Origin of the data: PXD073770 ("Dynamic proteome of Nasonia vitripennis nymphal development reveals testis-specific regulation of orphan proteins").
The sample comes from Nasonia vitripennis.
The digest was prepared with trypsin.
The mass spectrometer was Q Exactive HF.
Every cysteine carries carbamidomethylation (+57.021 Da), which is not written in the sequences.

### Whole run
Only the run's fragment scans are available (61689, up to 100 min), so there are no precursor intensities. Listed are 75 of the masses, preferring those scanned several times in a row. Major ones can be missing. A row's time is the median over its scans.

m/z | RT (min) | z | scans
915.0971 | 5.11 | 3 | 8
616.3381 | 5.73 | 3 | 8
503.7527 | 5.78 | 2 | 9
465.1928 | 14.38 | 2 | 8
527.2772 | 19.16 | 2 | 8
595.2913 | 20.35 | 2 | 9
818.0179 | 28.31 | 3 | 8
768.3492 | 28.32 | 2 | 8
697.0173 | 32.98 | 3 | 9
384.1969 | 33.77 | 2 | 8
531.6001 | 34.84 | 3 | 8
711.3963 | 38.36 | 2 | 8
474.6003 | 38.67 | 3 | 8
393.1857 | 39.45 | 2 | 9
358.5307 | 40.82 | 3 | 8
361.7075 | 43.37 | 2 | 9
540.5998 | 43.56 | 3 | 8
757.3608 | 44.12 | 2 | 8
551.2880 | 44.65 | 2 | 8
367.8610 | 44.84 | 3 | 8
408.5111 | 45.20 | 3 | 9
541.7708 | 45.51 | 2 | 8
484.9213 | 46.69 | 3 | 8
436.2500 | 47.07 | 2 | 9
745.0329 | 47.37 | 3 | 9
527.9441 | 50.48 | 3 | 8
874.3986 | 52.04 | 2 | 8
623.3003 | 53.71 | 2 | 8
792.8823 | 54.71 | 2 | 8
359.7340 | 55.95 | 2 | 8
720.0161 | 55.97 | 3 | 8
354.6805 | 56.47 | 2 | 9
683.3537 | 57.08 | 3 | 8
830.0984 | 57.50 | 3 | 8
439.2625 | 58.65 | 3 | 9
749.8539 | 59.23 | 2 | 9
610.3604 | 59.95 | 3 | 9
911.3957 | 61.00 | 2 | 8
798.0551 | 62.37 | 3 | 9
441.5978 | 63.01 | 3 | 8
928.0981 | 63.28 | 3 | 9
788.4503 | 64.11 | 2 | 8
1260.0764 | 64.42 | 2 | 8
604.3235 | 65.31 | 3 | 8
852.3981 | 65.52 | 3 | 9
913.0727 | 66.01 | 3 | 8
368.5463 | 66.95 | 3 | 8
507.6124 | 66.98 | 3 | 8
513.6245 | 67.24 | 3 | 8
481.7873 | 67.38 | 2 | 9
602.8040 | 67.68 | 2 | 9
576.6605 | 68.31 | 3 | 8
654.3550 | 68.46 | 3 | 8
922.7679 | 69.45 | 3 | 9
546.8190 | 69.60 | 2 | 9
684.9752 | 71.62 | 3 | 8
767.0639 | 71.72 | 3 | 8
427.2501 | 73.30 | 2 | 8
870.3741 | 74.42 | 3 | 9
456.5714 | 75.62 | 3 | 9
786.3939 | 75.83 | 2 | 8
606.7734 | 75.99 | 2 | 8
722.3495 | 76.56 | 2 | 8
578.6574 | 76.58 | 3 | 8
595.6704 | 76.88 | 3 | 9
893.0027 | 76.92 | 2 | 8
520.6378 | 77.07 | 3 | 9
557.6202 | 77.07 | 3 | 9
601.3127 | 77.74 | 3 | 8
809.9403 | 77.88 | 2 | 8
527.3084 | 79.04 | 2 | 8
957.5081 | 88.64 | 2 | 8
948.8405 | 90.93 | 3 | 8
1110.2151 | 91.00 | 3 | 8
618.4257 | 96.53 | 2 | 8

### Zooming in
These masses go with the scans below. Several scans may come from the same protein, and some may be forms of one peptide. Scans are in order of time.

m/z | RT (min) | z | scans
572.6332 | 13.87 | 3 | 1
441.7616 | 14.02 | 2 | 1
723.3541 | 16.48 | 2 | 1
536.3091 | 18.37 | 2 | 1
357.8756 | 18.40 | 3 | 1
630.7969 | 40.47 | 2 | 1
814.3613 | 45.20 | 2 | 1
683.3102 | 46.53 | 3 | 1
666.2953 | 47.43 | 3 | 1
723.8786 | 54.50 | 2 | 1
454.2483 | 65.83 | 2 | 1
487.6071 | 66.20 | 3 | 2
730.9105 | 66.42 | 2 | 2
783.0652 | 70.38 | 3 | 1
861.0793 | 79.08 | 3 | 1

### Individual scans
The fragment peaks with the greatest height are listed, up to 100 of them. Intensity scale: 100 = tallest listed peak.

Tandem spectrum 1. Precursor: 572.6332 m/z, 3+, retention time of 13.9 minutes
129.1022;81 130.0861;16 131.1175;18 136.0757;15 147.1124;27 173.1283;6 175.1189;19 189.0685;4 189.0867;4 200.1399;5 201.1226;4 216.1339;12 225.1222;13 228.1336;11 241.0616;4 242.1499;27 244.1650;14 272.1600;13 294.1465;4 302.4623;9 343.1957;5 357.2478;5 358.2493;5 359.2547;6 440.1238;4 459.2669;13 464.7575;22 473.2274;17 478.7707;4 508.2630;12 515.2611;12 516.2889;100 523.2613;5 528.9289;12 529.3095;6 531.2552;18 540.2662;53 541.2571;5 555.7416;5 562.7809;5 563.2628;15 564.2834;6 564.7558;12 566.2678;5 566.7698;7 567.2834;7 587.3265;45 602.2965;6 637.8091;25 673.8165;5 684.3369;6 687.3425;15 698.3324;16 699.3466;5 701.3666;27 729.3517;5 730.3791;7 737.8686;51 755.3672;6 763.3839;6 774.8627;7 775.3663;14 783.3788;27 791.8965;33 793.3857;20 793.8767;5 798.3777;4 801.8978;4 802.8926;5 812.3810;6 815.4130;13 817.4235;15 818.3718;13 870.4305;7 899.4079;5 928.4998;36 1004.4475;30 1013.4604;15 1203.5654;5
Interpretation: IQTVAAKGECEPERK, probable, 90%
Annotated peaks: y1-H2O at 129.1022, y1-NH3 at 130.0861, y1 at 147.1124, b2-NH3 at 225.1222, b2 at 242.1499, internal TVA at 272.1600, b3 at 343.1957, y4 at 529.3095, y9++ at 566.7698, y10++ at 602.2965, y11++ at 637.8091, y12++ at 687.3425, b13-H2O++ at 698.3324, y13-NH3++ at 729.3517, y13++ at 737.8686, y14-NH3++ at 793.3857, y14++ at 801.8978, y6 at 818.3718, y8 at 1004.4475, y10 at 1203.5654
Further peaks fit a co-eluting peptide: MGQRPQNSNNAGGNLR [z=3] - y1 at 175.1189, b2 at 189.0685, y4 at 459.2669, b4 at 473.2274, y5 at 516.2889, y6 at 587.3265, y7 at 701.3666, b7 at 812.3810, y8 at 815.4130, b8 at 899.4079, b9 at 1013.4604

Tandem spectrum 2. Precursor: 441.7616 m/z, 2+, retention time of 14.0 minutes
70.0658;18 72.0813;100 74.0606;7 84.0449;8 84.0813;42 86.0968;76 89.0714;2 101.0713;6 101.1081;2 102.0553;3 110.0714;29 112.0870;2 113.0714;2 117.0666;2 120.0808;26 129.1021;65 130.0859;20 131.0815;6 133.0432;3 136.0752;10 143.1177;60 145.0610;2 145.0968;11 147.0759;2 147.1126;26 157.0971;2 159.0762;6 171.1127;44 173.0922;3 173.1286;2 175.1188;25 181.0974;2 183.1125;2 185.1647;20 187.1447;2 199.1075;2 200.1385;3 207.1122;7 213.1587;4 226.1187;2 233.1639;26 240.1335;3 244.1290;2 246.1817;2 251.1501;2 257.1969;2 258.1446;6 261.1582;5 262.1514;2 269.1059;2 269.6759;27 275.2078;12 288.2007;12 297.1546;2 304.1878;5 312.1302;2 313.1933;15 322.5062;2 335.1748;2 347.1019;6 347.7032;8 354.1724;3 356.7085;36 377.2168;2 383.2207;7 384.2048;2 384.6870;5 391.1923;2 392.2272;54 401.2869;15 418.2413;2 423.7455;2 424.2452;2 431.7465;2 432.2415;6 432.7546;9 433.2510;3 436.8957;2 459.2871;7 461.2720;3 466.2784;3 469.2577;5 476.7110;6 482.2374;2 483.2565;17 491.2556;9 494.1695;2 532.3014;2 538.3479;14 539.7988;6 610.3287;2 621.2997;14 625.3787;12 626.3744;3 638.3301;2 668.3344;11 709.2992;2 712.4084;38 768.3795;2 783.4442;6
Interpretation: VASSHIIR, confident, 99%
Annotated peaks: imm V at 72.0813, imm L/I at 86.0968, imm H at 110.0714, imm R-NH3 at 112.0870, internal AS-CO at 131.0815, a2 at 143.1177, internal AS at 159.0762, b2 at 171.1127, y1 at 175.1188, b3-H2O at 240.1335, internal HI at 251.1501, b3 at 258.1446, y4++ at 269.6759, y2 at 288.2007, y5-H2O++ at 304.1878, internal SSH at 312.1302, y5++ at 313.1933, y6-H2O++ at 347.7032, y6++ at 356.7085, y7-H2O++ at 383.2207, y7++ at 392.2272, y3 at 401.2869, prec-H2O++ at 432.7546, prec-NH3++ at 433.2510, b5 at 482.2374, y4 at 538.3479, y5 at 625.3787, y6 at 712.4084, y7 at 783.4442

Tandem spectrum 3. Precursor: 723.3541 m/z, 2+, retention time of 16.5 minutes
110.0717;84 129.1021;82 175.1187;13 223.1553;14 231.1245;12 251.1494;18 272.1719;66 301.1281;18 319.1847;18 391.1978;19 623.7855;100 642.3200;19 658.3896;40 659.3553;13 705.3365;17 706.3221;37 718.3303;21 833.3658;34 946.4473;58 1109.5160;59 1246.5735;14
Interpretation: AKHYLDESTEPR, confident, 99%
Annotated peaks: imm H at 110.0717, y1 at 175.1187, y2 at 272.1719, internal HY at 301.1281, b3-H2O at 319.1847, y10++ at 623.7855, y6 at 718.3303, y7 at 833.3658, y8 at 946.4473, y9 at 1109.5160, y10 at 1246.5735

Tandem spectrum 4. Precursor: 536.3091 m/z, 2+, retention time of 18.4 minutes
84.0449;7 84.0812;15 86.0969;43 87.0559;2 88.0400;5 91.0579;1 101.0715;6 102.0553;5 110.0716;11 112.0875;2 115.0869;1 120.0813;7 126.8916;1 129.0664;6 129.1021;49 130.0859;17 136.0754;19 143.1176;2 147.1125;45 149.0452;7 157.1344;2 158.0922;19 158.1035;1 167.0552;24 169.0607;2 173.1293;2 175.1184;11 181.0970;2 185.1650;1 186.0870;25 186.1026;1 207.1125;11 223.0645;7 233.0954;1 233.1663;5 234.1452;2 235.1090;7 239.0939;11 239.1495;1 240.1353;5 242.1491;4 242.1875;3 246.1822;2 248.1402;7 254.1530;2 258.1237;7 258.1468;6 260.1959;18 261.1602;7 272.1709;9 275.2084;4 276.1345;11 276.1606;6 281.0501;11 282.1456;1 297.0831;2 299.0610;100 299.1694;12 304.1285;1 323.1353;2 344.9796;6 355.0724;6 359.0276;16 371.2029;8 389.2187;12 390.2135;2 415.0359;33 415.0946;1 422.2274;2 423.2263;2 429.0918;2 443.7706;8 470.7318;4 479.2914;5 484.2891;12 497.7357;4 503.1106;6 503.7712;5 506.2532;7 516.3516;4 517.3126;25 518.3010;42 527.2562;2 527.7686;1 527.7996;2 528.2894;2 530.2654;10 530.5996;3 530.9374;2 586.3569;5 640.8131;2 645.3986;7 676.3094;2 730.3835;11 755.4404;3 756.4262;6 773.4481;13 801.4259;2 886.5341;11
Interpretation: NAIQEIQKK, confident, 99%
Annotated peaks: imm E-H2O at 84.0449, imm K-NH3 at 84.0812, imm L/I at 86.0969, a1 at 87.0559, imm Q at 101.0715, imm E at 102.0553, y1-H2O at 129.1021, y1-NH3 at 130.0859, y1 at 147.1125, a2 at 158.0922, b2-NH3 at 169.0607, b2 at 186.0870, y2 at 275.2084, b3-NH3 at 282.1456, b3 at 299.1694, y7++ at 443.7706, y8++ at 479.2914, y4 at 516.3516, prec-NH3++ at 527.7996, y5 at 645.3986, y6-H2O at 755.4404, y6-NH3 at 756.4262, y6 at 773.4481, y7 at 886.5341

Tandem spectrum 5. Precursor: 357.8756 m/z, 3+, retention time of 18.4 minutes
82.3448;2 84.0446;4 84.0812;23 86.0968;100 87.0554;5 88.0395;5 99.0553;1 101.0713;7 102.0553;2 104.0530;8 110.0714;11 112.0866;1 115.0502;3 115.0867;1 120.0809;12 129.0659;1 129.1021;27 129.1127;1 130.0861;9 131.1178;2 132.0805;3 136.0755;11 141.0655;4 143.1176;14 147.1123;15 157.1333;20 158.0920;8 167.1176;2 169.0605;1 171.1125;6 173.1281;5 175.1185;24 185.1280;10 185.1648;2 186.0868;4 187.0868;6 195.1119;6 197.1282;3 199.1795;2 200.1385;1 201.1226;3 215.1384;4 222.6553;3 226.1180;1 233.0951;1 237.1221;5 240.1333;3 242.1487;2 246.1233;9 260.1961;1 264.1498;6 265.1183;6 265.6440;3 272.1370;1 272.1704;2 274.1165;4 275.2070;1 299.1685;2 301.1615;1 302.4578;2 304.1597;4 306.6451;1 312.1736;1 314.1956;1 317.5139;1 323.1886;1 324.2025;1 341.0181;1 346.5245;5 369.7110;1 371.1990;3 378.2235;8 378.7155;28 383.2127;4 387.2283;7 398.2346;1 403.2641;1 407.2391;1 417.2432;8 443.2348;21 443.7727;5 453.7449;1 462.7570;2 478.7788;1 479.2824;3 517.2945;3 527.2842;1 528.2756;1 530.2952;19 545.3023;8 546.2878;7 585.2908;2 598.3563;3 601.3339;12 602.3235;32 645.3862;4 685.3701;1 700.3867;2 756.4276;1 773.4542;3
Same neutral mass as scan 4, in a different charge state and at about the same time. Shared peaks include scan 4's b2, b3, y1, y2, y5, y6, y7++ and y8++.
Interpretation: NAIQEIQKK, confident, 99%
Annotated peaks: imm E-H2O at 84.0446, imm K-NH3 at 84.0812, imm L/I at 86.0968, a1 at 87.0554, imm Q at 101.0713, imm E at 102.0553, y1-H2O at 129.1021, y1-NH3 at 130.0861, y1 at 147.1123, a2 at 158.0920, b2-NH3 at 169.0605, b2 at 186.0868, y2 at 275.2070, b3 at 299.1685, y5-H2O++ at 314.1956, y6-H2O++ at 378.2235, y6-NH3++ at 378.7155, y6++ at 387.2283, y3 at 403.2641, y7++ at 443.7727, y8++ at 479.2824, y5 at 645.3862, y6-NH3 at 756.4276, y6 at 773.4542

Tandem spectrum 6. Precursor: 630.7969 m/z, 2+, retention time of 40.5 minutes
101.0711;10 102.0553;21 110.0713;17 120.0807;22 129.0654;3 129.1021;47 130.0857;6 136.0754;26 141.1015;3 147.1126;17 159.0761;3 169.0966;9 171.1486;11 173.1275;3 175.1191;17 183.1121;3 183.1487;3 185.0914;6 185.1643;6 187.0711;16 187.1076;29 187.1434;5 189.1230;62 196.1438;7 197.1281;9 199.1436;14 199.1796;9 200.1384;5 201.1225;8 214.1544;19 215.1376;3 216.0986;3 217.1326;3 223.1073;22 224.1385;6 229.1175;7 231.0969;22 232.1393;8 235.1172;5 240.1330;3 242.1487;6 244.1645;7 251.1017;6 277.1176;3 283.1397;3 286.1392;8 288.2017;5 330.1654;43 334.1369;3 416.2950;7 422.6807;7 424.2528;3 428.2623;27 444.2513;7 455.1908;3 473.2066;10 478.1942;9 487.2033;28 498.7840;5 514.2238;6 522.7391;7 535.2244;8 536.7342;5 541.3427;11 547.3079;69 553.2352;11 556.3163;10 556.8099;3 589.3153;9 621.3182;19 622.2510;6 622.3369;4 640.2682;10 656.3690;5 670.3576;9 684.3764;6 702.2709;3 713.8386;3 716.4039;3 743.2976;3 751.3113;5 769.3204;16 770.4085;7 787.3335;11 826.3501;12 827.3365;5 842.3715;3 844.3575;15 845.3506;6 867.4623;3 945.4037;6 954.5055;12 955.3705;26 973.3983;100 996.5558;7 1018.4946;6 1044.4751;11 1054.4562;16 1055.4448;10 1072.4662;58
Interpretation: ETGHQSFGEVVA, confident, 99%
Annotated peaks: imm Q at 101.0711, a1 at 102.0553, imm H at 110.0713, imm F at 120.0807, y2 at 189.1230, b2 at 231.0969, internal GEV at 286.1392, internal FGE at 334.1369, b8++ at 422.6807, b9-H2O++ at 478.1942, b9++ at 487.2033, b5-H2O at 535.2244, b10++ at 536.7342, b5 at 553.2352, y6 at 621.3182, b6-H2O at 622.2510, b6 at 640.2682, b7-H2O at 769.3204, b7 at 787.3335, b8-H2O at 826.3501, b8-NH3 at 827.3365, b8 at 844.3575, a9 at 945.4037, b9 at 973.3983, a10 at 1044.4751, b10-H2O at 1054.4562, b10-NH3 at 1055.4448, b10 at 1072.4662

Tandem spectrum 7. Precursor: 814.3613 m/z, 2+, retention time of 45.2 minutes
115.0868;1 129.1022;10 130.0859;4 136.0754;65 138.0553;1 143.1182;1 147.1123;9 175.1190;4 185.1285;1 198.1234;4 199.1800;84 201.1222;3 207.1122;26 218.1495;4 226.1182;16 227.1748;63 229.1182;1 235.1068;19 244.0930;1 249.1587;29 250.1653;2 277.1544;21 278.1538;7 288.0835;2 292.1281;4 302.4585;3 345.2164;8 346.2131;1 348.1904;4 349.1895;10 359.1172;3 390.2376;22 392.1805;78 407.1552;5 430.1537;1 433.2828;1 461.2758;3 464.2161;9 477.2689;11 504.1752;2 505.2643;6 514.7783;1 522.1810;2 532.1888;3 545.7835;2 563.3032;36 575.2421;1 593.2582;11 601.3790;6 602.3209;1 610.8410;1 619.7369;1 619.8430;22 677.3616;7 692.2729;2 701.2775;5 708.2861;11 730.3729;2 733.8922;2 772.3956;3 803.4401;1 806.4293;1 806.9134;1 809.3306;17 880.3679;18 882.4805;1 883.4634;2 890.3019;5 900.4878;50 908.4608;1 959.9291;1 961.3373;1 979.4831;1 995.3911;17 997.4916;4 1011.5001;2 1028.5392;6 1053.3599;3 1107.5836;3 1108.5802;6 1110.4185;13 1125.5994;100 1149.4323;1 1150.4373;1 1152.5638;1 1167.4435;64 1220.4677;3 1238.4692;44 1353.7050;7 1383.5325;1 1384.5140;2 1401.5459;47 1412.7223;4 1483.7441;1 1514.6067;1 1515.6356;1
Interpretation: IIYAGDDATDEDAMK, confident, 99%
Annotated peaks: y1-H2O at 129.1022, y1-NH3 at 130.0859, imm Y at 136.0754, y1 at 147.1123, a2 at 199.1800, internal YA-CO at 207.1122, b2 at 227.1748, internal YA at 235.1068, internal AGD at 244.0930, internal IY-CO at 249.1587, internal IY at 277.1544, y2 at 278.1538, internal GDD at 288.0835, internal YAG at 292.1281, internal IYA at 348.1904, y3 at 349.1895, internal AGDD at 359.1172, b3 at 390.2376, internal YAGD at 407.1552, a4 at 433.2828, b4 at 461.2758, y4 at 464.2161, y5-H2O at 575.2421, y5 at 593.2582, y12++ at 619.7369, y13-H2O++ at 692.2729, y13++ at 701.2775, y6 at 708.2861, y7 at 809.3306, y8 at 880.3679, y9 at 995.3911, y10 at 1110.4185, y11-H2O at 1149.4323, y11-H2O 13C at 1150.4373, y11 at 1167.4435, y12-H2O at 1220.4677, y12 at 1238.4692, y13-H2O at 1383.5325, y13-NH3 at 1384.5140, y13 at 1401.5459

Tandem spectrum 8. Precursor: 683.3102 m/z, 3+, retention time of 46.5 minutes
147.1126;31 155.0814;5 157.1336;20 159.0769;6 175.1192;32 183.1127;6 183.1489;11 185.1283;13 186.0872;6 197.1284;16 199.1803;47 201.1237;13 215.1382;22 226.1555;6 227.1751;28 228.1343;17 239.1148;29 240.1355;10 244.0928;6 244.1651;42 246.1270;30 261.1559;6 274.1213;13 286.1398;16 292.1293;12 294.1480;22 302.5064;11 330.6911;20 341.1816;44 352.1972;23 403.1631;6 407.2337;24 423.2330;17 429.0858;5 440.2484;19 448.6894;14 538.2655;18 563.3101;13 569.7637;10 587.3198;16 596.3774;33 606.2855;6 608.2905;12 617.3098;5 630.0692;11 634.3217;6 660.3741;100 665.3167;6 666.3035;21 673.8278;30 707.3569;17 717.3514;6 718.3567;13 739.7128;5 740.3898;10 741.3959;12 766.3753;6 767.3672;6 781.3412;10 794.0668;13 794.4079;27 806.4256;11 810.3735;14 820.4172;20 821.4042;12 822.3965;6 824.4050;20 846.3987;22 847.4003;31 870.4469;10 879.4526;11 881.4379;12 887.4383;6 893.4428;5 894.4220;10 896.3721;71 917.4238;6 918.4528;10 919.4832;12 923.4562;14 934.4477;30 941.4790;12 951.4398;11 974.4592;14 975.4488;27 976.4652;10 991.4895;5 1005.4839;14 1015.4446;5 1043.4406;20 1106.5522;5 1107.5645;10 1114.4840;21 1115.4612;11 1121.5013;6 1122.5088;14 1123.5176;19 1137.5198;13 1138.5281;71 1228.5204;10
Interpretation: THIADQDDFANCPGVLM[Oxidation]K, confident, 99%
Annotated peaks: y1 at 147.1126, b2 at 239.1148, y2 at 294.1480, y6++ at 330.6911, b3 at 352.1972, y3 at 407.2337, b4 at 423.2330, b8++ at 448.6894, b5 at 538.2655, y6-CH4SO at 596.3774, y6 at 660.3741, b7 at 781.3412, y8-CH4SO at 870.4469, b8 at 896.3721, y8-NH3 at 917.4238, y8 at 934.4477, y9 at 1005.4839, a9 at 1015.4446, b9 at 1043.4406, b10 at 1114.4840, b11 at 1228.5204

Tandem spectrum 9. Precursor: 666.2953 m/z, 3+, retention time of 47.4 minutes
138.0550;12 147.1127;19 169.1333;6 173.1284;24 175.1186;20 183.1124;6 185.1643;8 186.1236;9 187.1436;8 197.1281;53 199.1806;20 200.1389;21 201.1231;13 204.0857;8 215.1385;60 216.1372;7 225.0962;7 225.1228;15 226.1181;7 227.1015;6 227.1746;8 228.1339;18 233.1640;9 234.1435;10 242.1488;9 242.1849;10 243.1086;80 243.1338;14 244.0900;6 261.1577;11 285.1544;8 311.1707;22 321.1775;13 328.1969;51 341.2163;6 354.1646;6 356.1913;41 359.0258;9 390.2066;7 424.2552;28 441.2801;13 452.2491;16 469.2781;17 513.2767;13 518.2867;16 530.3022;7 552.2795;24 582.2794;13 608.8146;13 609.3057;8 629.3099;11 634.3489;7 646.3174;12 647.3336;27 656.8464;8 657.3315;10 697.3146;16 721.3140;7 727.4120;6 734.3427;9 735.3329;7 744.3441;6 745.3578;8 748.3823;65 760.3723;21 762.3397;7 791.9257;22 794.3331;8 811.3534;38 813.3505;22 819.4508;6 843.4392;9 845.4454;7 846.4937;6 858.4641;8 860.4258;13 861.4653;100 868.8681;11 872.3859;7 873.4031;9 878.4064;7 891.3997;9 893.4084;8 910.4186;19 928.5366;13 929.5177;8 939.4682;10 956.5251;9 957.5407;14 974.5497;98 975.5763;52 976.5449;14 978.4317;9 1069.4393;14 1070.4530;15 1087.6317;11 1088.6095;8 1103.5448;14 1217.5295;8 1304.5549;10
Interpretation: EIEPSHSFCVNDNFSSK, confident, 99%
Annotated peaks: y1 at 147.1127, a2 at 215.1385, y2-H2O at 216.1372, b2-H2O at 225.1228, y2 at 234.1435, b2 at 243.1338, y3 at 321.1775, b3-H2O at 354.1646, y5 at 582.2794, y6 at 697.3146, y12++ at 721.3140, b7-H2O at 762.3397, y7-NH3 at 794.3331, y7 at 811.3534, y14++ at 813.3505, y15-H2O++ at 868.8681, y8-NH3 at 893.4084, y8 at 910.4186, b9-H2O at 1069.4393, y9 at 1070.4530, y10 at 1217.5295, y11 at 1304.5549

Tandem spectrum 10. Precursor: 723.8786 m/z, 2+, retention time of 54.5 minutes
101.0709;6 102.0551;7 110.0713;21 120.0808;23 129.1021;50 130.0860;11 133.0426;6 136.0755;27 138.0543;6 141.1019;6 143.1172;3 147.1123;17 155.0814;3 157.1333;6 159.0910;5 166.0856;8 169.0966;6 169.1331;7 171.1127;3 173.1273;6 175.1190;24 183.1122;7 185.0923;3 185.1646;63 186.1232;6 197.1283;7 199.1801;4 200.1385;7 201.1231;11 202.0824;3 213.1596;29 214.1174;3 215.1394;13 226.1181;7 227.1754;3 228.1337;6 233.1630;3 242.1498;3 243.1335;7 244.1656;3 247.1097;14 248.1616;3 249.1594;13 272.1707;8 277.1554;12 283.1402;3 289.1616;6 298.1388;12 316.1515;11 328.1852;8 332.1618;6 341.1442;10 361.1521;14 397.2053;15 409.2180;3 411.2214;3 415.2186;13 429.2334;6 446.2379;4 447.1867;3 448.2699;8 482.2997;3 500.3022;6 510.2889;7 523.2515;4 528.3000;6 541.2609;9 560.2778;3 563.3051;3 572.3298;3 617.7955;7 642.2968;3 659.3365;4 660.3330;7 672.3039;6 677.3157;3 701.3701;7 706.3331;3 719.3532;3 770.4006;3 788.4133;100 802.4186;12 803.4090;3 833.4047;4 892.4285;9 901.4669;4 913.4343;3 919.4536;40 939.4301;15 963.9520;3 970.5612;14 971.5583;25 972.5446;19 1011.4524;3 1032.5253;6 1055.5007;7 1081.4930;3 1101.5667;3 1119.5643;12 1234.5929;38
Interpretation: IVDSLMPQDTVTK, confident, 99%
Annotated peaks: imm Q at 101.0709, y1-H2O at 129.1021, y1-NH3 at 130.0860, y1 at 147.1123, a2 at 185.1646, b2 at 213.1596, y2 at 248.1616, internal DSL-H2O at 298.1388, internal DSL at 316.1515, b3 at 328.1852, internal SLM at 332.1618, internal PQD at 341.1442, b4-H2O at 397.2053, b4 at 415.2186, internal DSLM at 447.1867, y4 at 448.2699, a5 at 500.3022, b5-H2O at 510.2889, b5 at 528.3000, internal PQDTV at 541.2609, y5 at 563.3051, y11++ at 617.7955, b6 at 659.3365, y7-H2O at 770.4006, y7 at 788.4133, y8 at 919.4536, y9 at 1032.5253, y10-H2O at 1101.5667, y10 at 1119.5643, y11 at 1234.5929

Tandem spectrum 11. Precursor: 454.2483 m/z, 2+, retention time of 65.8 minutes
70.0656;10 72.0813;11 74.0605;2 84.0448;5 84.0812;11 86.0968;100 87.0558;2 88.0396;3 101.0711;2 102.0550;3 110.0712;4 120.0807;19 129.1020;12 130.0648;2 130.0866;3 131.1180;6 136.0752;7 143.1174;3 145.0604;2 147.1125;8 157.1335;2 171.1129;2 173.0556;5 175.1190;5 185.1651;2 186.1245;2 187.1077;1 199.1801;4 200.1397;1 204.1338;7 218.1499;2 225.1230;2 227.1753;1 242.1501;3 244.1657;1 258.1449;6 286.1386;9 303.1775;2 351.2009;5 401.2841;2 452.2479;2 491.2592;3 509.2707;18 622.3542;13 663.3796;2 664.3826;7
Interpretation: SPTLGASFK, confident, 98%
Annotated peaks: imm P at 70.0656, imm T at 74.0605, imm K-NH3 at 84.0812, imm L/I at 86.0968, imm F at 120.0807, y1-H2O at 129.1020, y1-NH3 at 130.0866, internal LG-CO at 143.1174, y1 at 147.1125, internal LG at 171.1129, internal LGA at 242.1501, a3 at 258.1449, b3 at 286.1386, y4 at 452.2479, y5-H2O at 491.2592, y5 at 509.2707, y6 at 622.3542

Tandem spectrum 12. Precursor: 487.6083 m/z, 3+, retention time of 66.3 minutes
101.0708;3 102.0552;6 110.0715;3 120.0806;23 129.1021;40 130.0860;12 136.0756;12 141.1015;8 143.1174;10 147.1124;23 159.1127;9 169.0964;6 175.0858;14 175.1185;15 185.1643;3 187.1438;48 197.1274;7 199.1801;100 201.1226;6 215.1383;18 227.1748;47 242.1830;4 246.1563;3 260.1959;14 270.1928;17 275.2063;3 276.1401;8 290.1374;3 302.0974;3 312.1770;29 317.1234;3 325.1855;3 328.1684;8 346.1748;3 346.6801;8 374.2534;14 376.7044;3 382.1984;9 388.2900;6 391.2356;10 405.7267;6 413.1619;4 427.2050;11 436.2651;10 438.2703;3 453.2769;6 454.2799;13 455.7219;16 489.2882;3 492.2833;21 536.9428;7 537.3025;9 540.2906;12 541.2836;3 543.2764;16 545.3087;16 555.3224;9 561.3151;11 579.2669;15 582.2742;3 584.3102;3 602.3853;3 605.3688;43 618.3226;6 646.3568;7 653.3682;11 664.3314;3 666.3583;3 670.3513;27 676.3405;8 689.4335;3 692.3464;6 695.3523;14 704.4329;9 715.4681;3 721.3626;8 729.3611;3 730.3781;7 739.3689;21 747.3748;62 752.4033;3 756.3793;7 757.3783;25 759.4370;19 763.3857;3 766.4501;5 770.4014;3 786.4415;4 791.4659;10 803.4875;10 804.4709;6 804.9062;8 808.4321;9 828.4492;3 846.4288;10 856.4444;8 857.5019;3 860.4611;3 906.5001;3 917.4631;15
Interpretation: RLPSTDSVLTMLK, confident, 99%
Annotated peaks: y1-H2O at 129.1021, y1-NH3 at 130.0860, y1 at 147.1124, b3-H2O++ at 175.1185, y2-H2O at 242.1830, y2 at 260.1959, b2 at 270.1928, y3 at 391.2356, b4-H2O at 436.2651, b4 at 454.2799, y4 at 492.2833, b5 at 555.3224, y5 at 605.3688, b6 at 670.3513, y6 at 704.4329, b7-H2O at 739.3689, b7 at 757.3783, y7 at 791.4659, a8 at 828.4492, b8 at 856.4444, y8 at 906.5001

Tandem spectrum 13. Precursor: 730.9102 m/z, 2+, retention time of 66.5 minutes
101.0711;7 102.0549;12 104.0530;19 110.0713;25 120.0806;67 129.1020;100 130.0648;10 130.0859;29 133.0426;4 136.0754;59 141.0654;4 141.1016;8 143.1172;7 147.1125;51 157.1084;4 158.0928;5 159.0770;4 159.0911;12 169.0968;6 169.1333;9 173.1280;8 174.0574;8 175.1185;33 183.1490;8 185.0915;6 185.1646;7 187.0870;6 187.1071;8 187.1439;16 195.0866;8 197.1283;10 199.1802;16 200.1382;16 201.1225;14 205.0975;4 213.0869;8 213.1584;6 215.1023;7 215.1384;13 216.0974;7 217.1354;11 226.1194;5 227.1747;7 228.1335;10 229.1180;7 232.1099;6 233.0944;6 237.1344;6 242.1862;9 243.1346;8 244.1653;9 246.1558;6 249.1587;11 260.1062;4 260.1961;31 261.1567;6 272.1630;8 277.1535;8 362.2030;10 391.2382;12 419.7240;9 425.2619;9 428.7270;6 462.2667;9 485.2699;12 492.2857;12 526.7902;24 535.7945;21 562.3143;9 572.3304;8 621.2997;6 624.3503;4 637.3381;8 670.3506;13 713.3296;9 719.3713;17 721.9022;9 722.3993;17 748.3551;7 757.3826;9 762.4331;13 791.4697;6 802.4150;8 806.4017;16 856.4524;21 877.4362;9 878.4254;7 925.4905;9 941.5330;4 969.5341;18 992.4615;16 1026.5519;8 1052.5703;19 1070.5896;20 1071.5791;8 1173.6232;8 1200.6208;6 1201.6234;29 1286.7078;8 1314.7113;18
The same neutral mass as scan 12, at another charge and at about the same time. Recurring here: that scan's b6, b7, b8, y1, y2, y3, y4 and y7.
Interpretation: RLPSTDSVLTMLK, confident, 99%
Annotated peaks: imm M at 104.0530, y1-H2O at 129.1020, y1-NH3 at 130.0859, y1 at 147.1125, y2-H2O at 242.1862, y2 at 260.1961, y3 at 391.2382, b8-H2O++ at 419.7240, b8++ at 428.7270, b9++ at 485.2699, y4 at 492.2857, b10-H2O++ at 526.7902, b10++ at 535.7945, b6 at 670.3506, prec-H2O++ at 721.9022, prec-NH3++ at 722.3993, b7 at 757.3826, y7 at 791.4697, b8 at 856.4524, b9 at 969.5341, b10-H2O at 1052.5703, b10 at 1070.5896, y11-H2O at 1173.6232, b11 at 1201.6234, y12-H2O at 1286.7078, b12 at 1314.7113

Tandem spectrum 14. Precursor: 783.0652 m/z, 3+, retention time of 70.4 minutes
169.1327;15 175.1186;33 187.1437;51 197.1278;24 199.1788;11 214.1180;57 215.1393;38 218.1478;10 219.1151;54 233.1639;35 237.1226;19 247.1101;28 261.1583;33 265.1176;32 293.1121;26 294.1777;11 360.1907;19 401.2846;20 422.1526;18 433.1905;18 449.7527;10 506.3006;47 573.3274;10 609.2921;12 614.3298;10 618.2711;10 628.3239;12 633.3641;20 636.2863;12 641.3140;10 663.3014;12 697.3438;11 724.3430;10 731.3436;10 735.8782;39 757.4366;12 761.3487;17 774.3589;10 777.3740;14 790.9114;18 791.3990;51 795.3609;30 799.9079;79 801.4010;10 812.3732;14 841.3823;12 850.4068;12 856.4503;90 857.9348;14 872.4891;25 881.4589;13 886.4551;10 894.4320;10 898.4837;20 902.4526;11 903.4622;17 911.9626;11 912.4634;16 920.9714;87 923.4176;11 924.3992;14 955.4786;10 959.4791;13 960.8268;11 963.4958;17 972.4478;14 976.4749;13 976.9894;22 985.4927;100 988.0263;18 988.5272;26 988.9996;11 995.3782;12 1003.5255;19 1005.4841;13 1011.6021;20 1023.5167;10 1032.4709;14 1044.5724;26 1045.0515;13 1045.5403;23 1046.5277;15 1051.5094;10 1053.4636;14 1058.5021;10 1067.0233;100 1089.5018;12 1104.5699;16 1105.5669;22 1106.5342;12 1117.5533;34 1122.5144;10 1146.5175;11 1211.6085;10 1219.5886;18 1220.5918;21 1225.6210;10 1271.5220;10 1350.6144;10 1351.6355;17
Interpretation: LTYEEIQNETDIPERDLIR, confident, 99%
Annotated peaks: y1 at 175.1186, a2 at 187.1437, b2-H2O at 197.1278, b2 at 215.1393, internal TY-CO at 237.1226, internal TY at 265.1176, internal YE at 293.1121, b3-H2O at 360.1907, y3 at 401.2846, internal YEE at 422.1526, y7++ at 449.7527, y8++ at 506.3006, y10++ at 614.3298, b5-H2O at 618.2711, b5 at 636.2863, y12++ at 735.8782, y13-H2O++ at 790.9114, y13-NH3++ at 791.3990, y13++ at 799.9079, y14++ at 856.4503, y15-H2O++ at 911.9626, y15-NH3++ at 912.4634, y15++ at 920.9714, y16-NH3++ at 976.9894, y16++ at 985.4927, y8 at 1011.6021, y17-NH3++ at 1058.5021, y17++ at 1067.0233, y18++ at 1117.5533

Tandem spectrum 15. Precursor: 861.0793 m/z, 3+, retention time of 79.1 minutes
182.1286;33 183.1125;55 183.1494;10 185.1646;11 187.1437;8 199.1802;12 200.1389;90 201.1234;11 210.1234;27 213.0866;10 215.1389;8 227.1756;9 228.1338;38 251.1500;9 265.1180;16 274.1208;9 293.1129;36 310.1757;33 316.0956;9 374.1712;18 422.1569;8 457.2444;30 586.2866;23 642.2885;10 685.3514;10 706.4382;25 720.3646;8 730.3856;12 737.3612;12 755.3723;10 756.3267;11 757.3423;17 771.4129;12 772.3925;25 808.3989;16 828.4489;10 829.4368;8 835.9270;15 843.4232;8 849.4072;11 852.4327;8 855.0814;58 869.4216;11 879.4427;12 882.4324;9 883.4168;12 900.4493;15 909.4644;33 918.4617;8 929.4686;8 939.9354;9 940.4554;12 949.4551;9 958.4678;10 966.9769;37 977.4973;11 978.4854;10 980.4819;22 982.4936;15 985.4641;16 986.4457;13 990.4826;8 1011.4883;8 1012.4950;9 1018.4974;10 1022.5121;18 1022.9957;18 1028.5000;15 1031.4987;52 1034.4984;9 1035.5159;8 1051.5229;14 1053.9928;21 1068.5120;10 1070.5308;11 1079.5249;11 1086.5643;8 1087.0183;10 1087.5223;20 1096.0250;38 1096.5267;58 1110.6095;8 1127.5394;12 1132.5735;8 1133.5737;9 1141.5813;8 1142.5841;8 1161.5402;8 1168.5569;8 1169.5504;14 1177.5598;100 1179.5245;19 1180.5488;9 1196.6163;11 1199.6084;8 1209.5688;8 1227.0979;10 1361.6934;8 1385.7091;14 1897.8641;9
Interpretation: QVYEEDFERPFLQQSVEFYK, confident, 99%
Annotated peaks: a2 at 200.1389, b2-H2O at 210.1234, b2 at 228.1338, internal YE-CO at 265.1180, internal YE at 293.1129, y2 at 310.1757, b3-NH3 at 374.1712, internal YEE at 422.1569, y3 at 457.2444, y4 at 586.2866, y5 at 685.3514, y6-NH3 at 755.3723, y12++ at 771.4129, y6 at 772.3925, y13++ at 835.9270, prec-H2O+++ at 855.0814, y7-H2O at 882.4324, y7-NH3 at 883.4168, y7 at 900.4493, y14++ at 909.4644, b15-H2O++ at 939.9354, y15-NH3++ at 958.4678, y15++ at 966.9769, y8-NH3 at 1011.4883, y8-NH3 13C at 1012.4950, y16-H2O++ at 1022.5121, y16-NH3++ at 1022.9957, y8 at 1028.5000, y16++ at 1031.4987, b17-H2O++ at 1053.9928, y17-H2O++ at 1087.0183, y17-NH3++ at 1087.5223, y17++ at 1096.0250, y17++ 13C at 1096.5267, b18-H2O++ at 1127.5394, y9 at 1141.5813, y9 13C at 1142.5841, y18-H2O++ at 1168.5569, y18++ at 1177.5598, b19-NH3++ at 1209.5688, y19++ at 1227.0979, y11 at 1385.7091

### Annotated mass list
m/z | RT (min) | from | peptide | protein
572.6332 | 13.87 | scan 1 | IQTVAAKGECEPERK | Cullin family profile domain-containing protein (A0A7M7HA55)
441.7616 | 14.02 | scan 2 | VASSHIIR | Trehalose-6-phosphate synthase (A0A7M7IZH9)
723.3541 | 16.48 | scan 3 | AKHYLDESTEPR | Cullin family profile domain-containing protein (A0A7M7HA55)
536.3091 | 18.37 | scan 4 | NAIQEIQKK | Cullin family profile domain-containing protein (A0A7M7HA55)
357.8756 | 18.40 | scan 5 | NAIQEIQKK | Cullin family profile domain-containing protein (A0A7M7HA55)
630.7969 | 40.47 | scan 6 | ETGHQSFGEVVA | Ubiquitin thioesterase OTU (A0A7M7TES3)
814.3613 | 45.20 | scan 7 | IIYAGDDATDEDAMK | Trehalose-6-phosphate synthase (A0A7M7IZH9)
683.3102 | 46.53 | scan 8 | THIADQDDFANCPGVLM[Oxidation]K | Ubiquitin thioesterase OTU (A0A7M7TES3)
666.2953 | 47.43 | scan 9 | EIEPSHSFCVNDNFSSK | Cullin family profile domain-containing protein (A0A7M7HA55)
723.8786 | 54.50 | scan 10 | IVDSLMPQDTVTK | Ubiquitin thioesterase OTU (A0A7M7TES3)
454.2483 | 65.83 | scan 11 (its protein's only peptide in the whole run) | SPTLGASFK | Uncharacterized protein (A0A7M7IPQ8) (rests on one peptide)
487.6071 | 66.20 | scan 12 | RLPSTDSVLTMLK | Trehalose-6-phosphate synthase (A0A7M7IZH9)
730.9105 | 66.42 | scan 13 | RLPSTDSVLTMLK | Trehalose-6-phosphate synthase (A0A7M7IZH9)
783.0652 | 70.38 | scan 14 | LTYEEIQNETDIPERDLIR | Cullin family profile domain-containing protein (A0A7M7HA55)
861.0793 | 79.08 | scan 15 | QVYEEDFERPFLQQSVEFYK | Cullin family profile domain-containing protein (A0A7M7HA55)

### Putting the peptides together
- Scans 1, 3, 4, 5, 9, 14 and 15: 6 peptides of Cullin family profile domain-containing protein (100123007, A0A7M7HA55). These scans cover residues 58-66, 218-237, 267-278, 641-659, 682-698 and 704-718 of its 797 residues.
- Scans 2, 7, 12 and 13: 3 peptides of Trehalose-6-phosphate synthase (100120006, A0A7M7IZH9). These scans cover residues 709-723, 734-741 and 747-759 of its 798 residues.
- Scans 6, 8 and 10: 3 peptides of Ubiquitin thioesterase OTU (100122756, A0A7M7TES3). These scans cover residues 16-28, 96-113 and 299-310 of its 310 residues.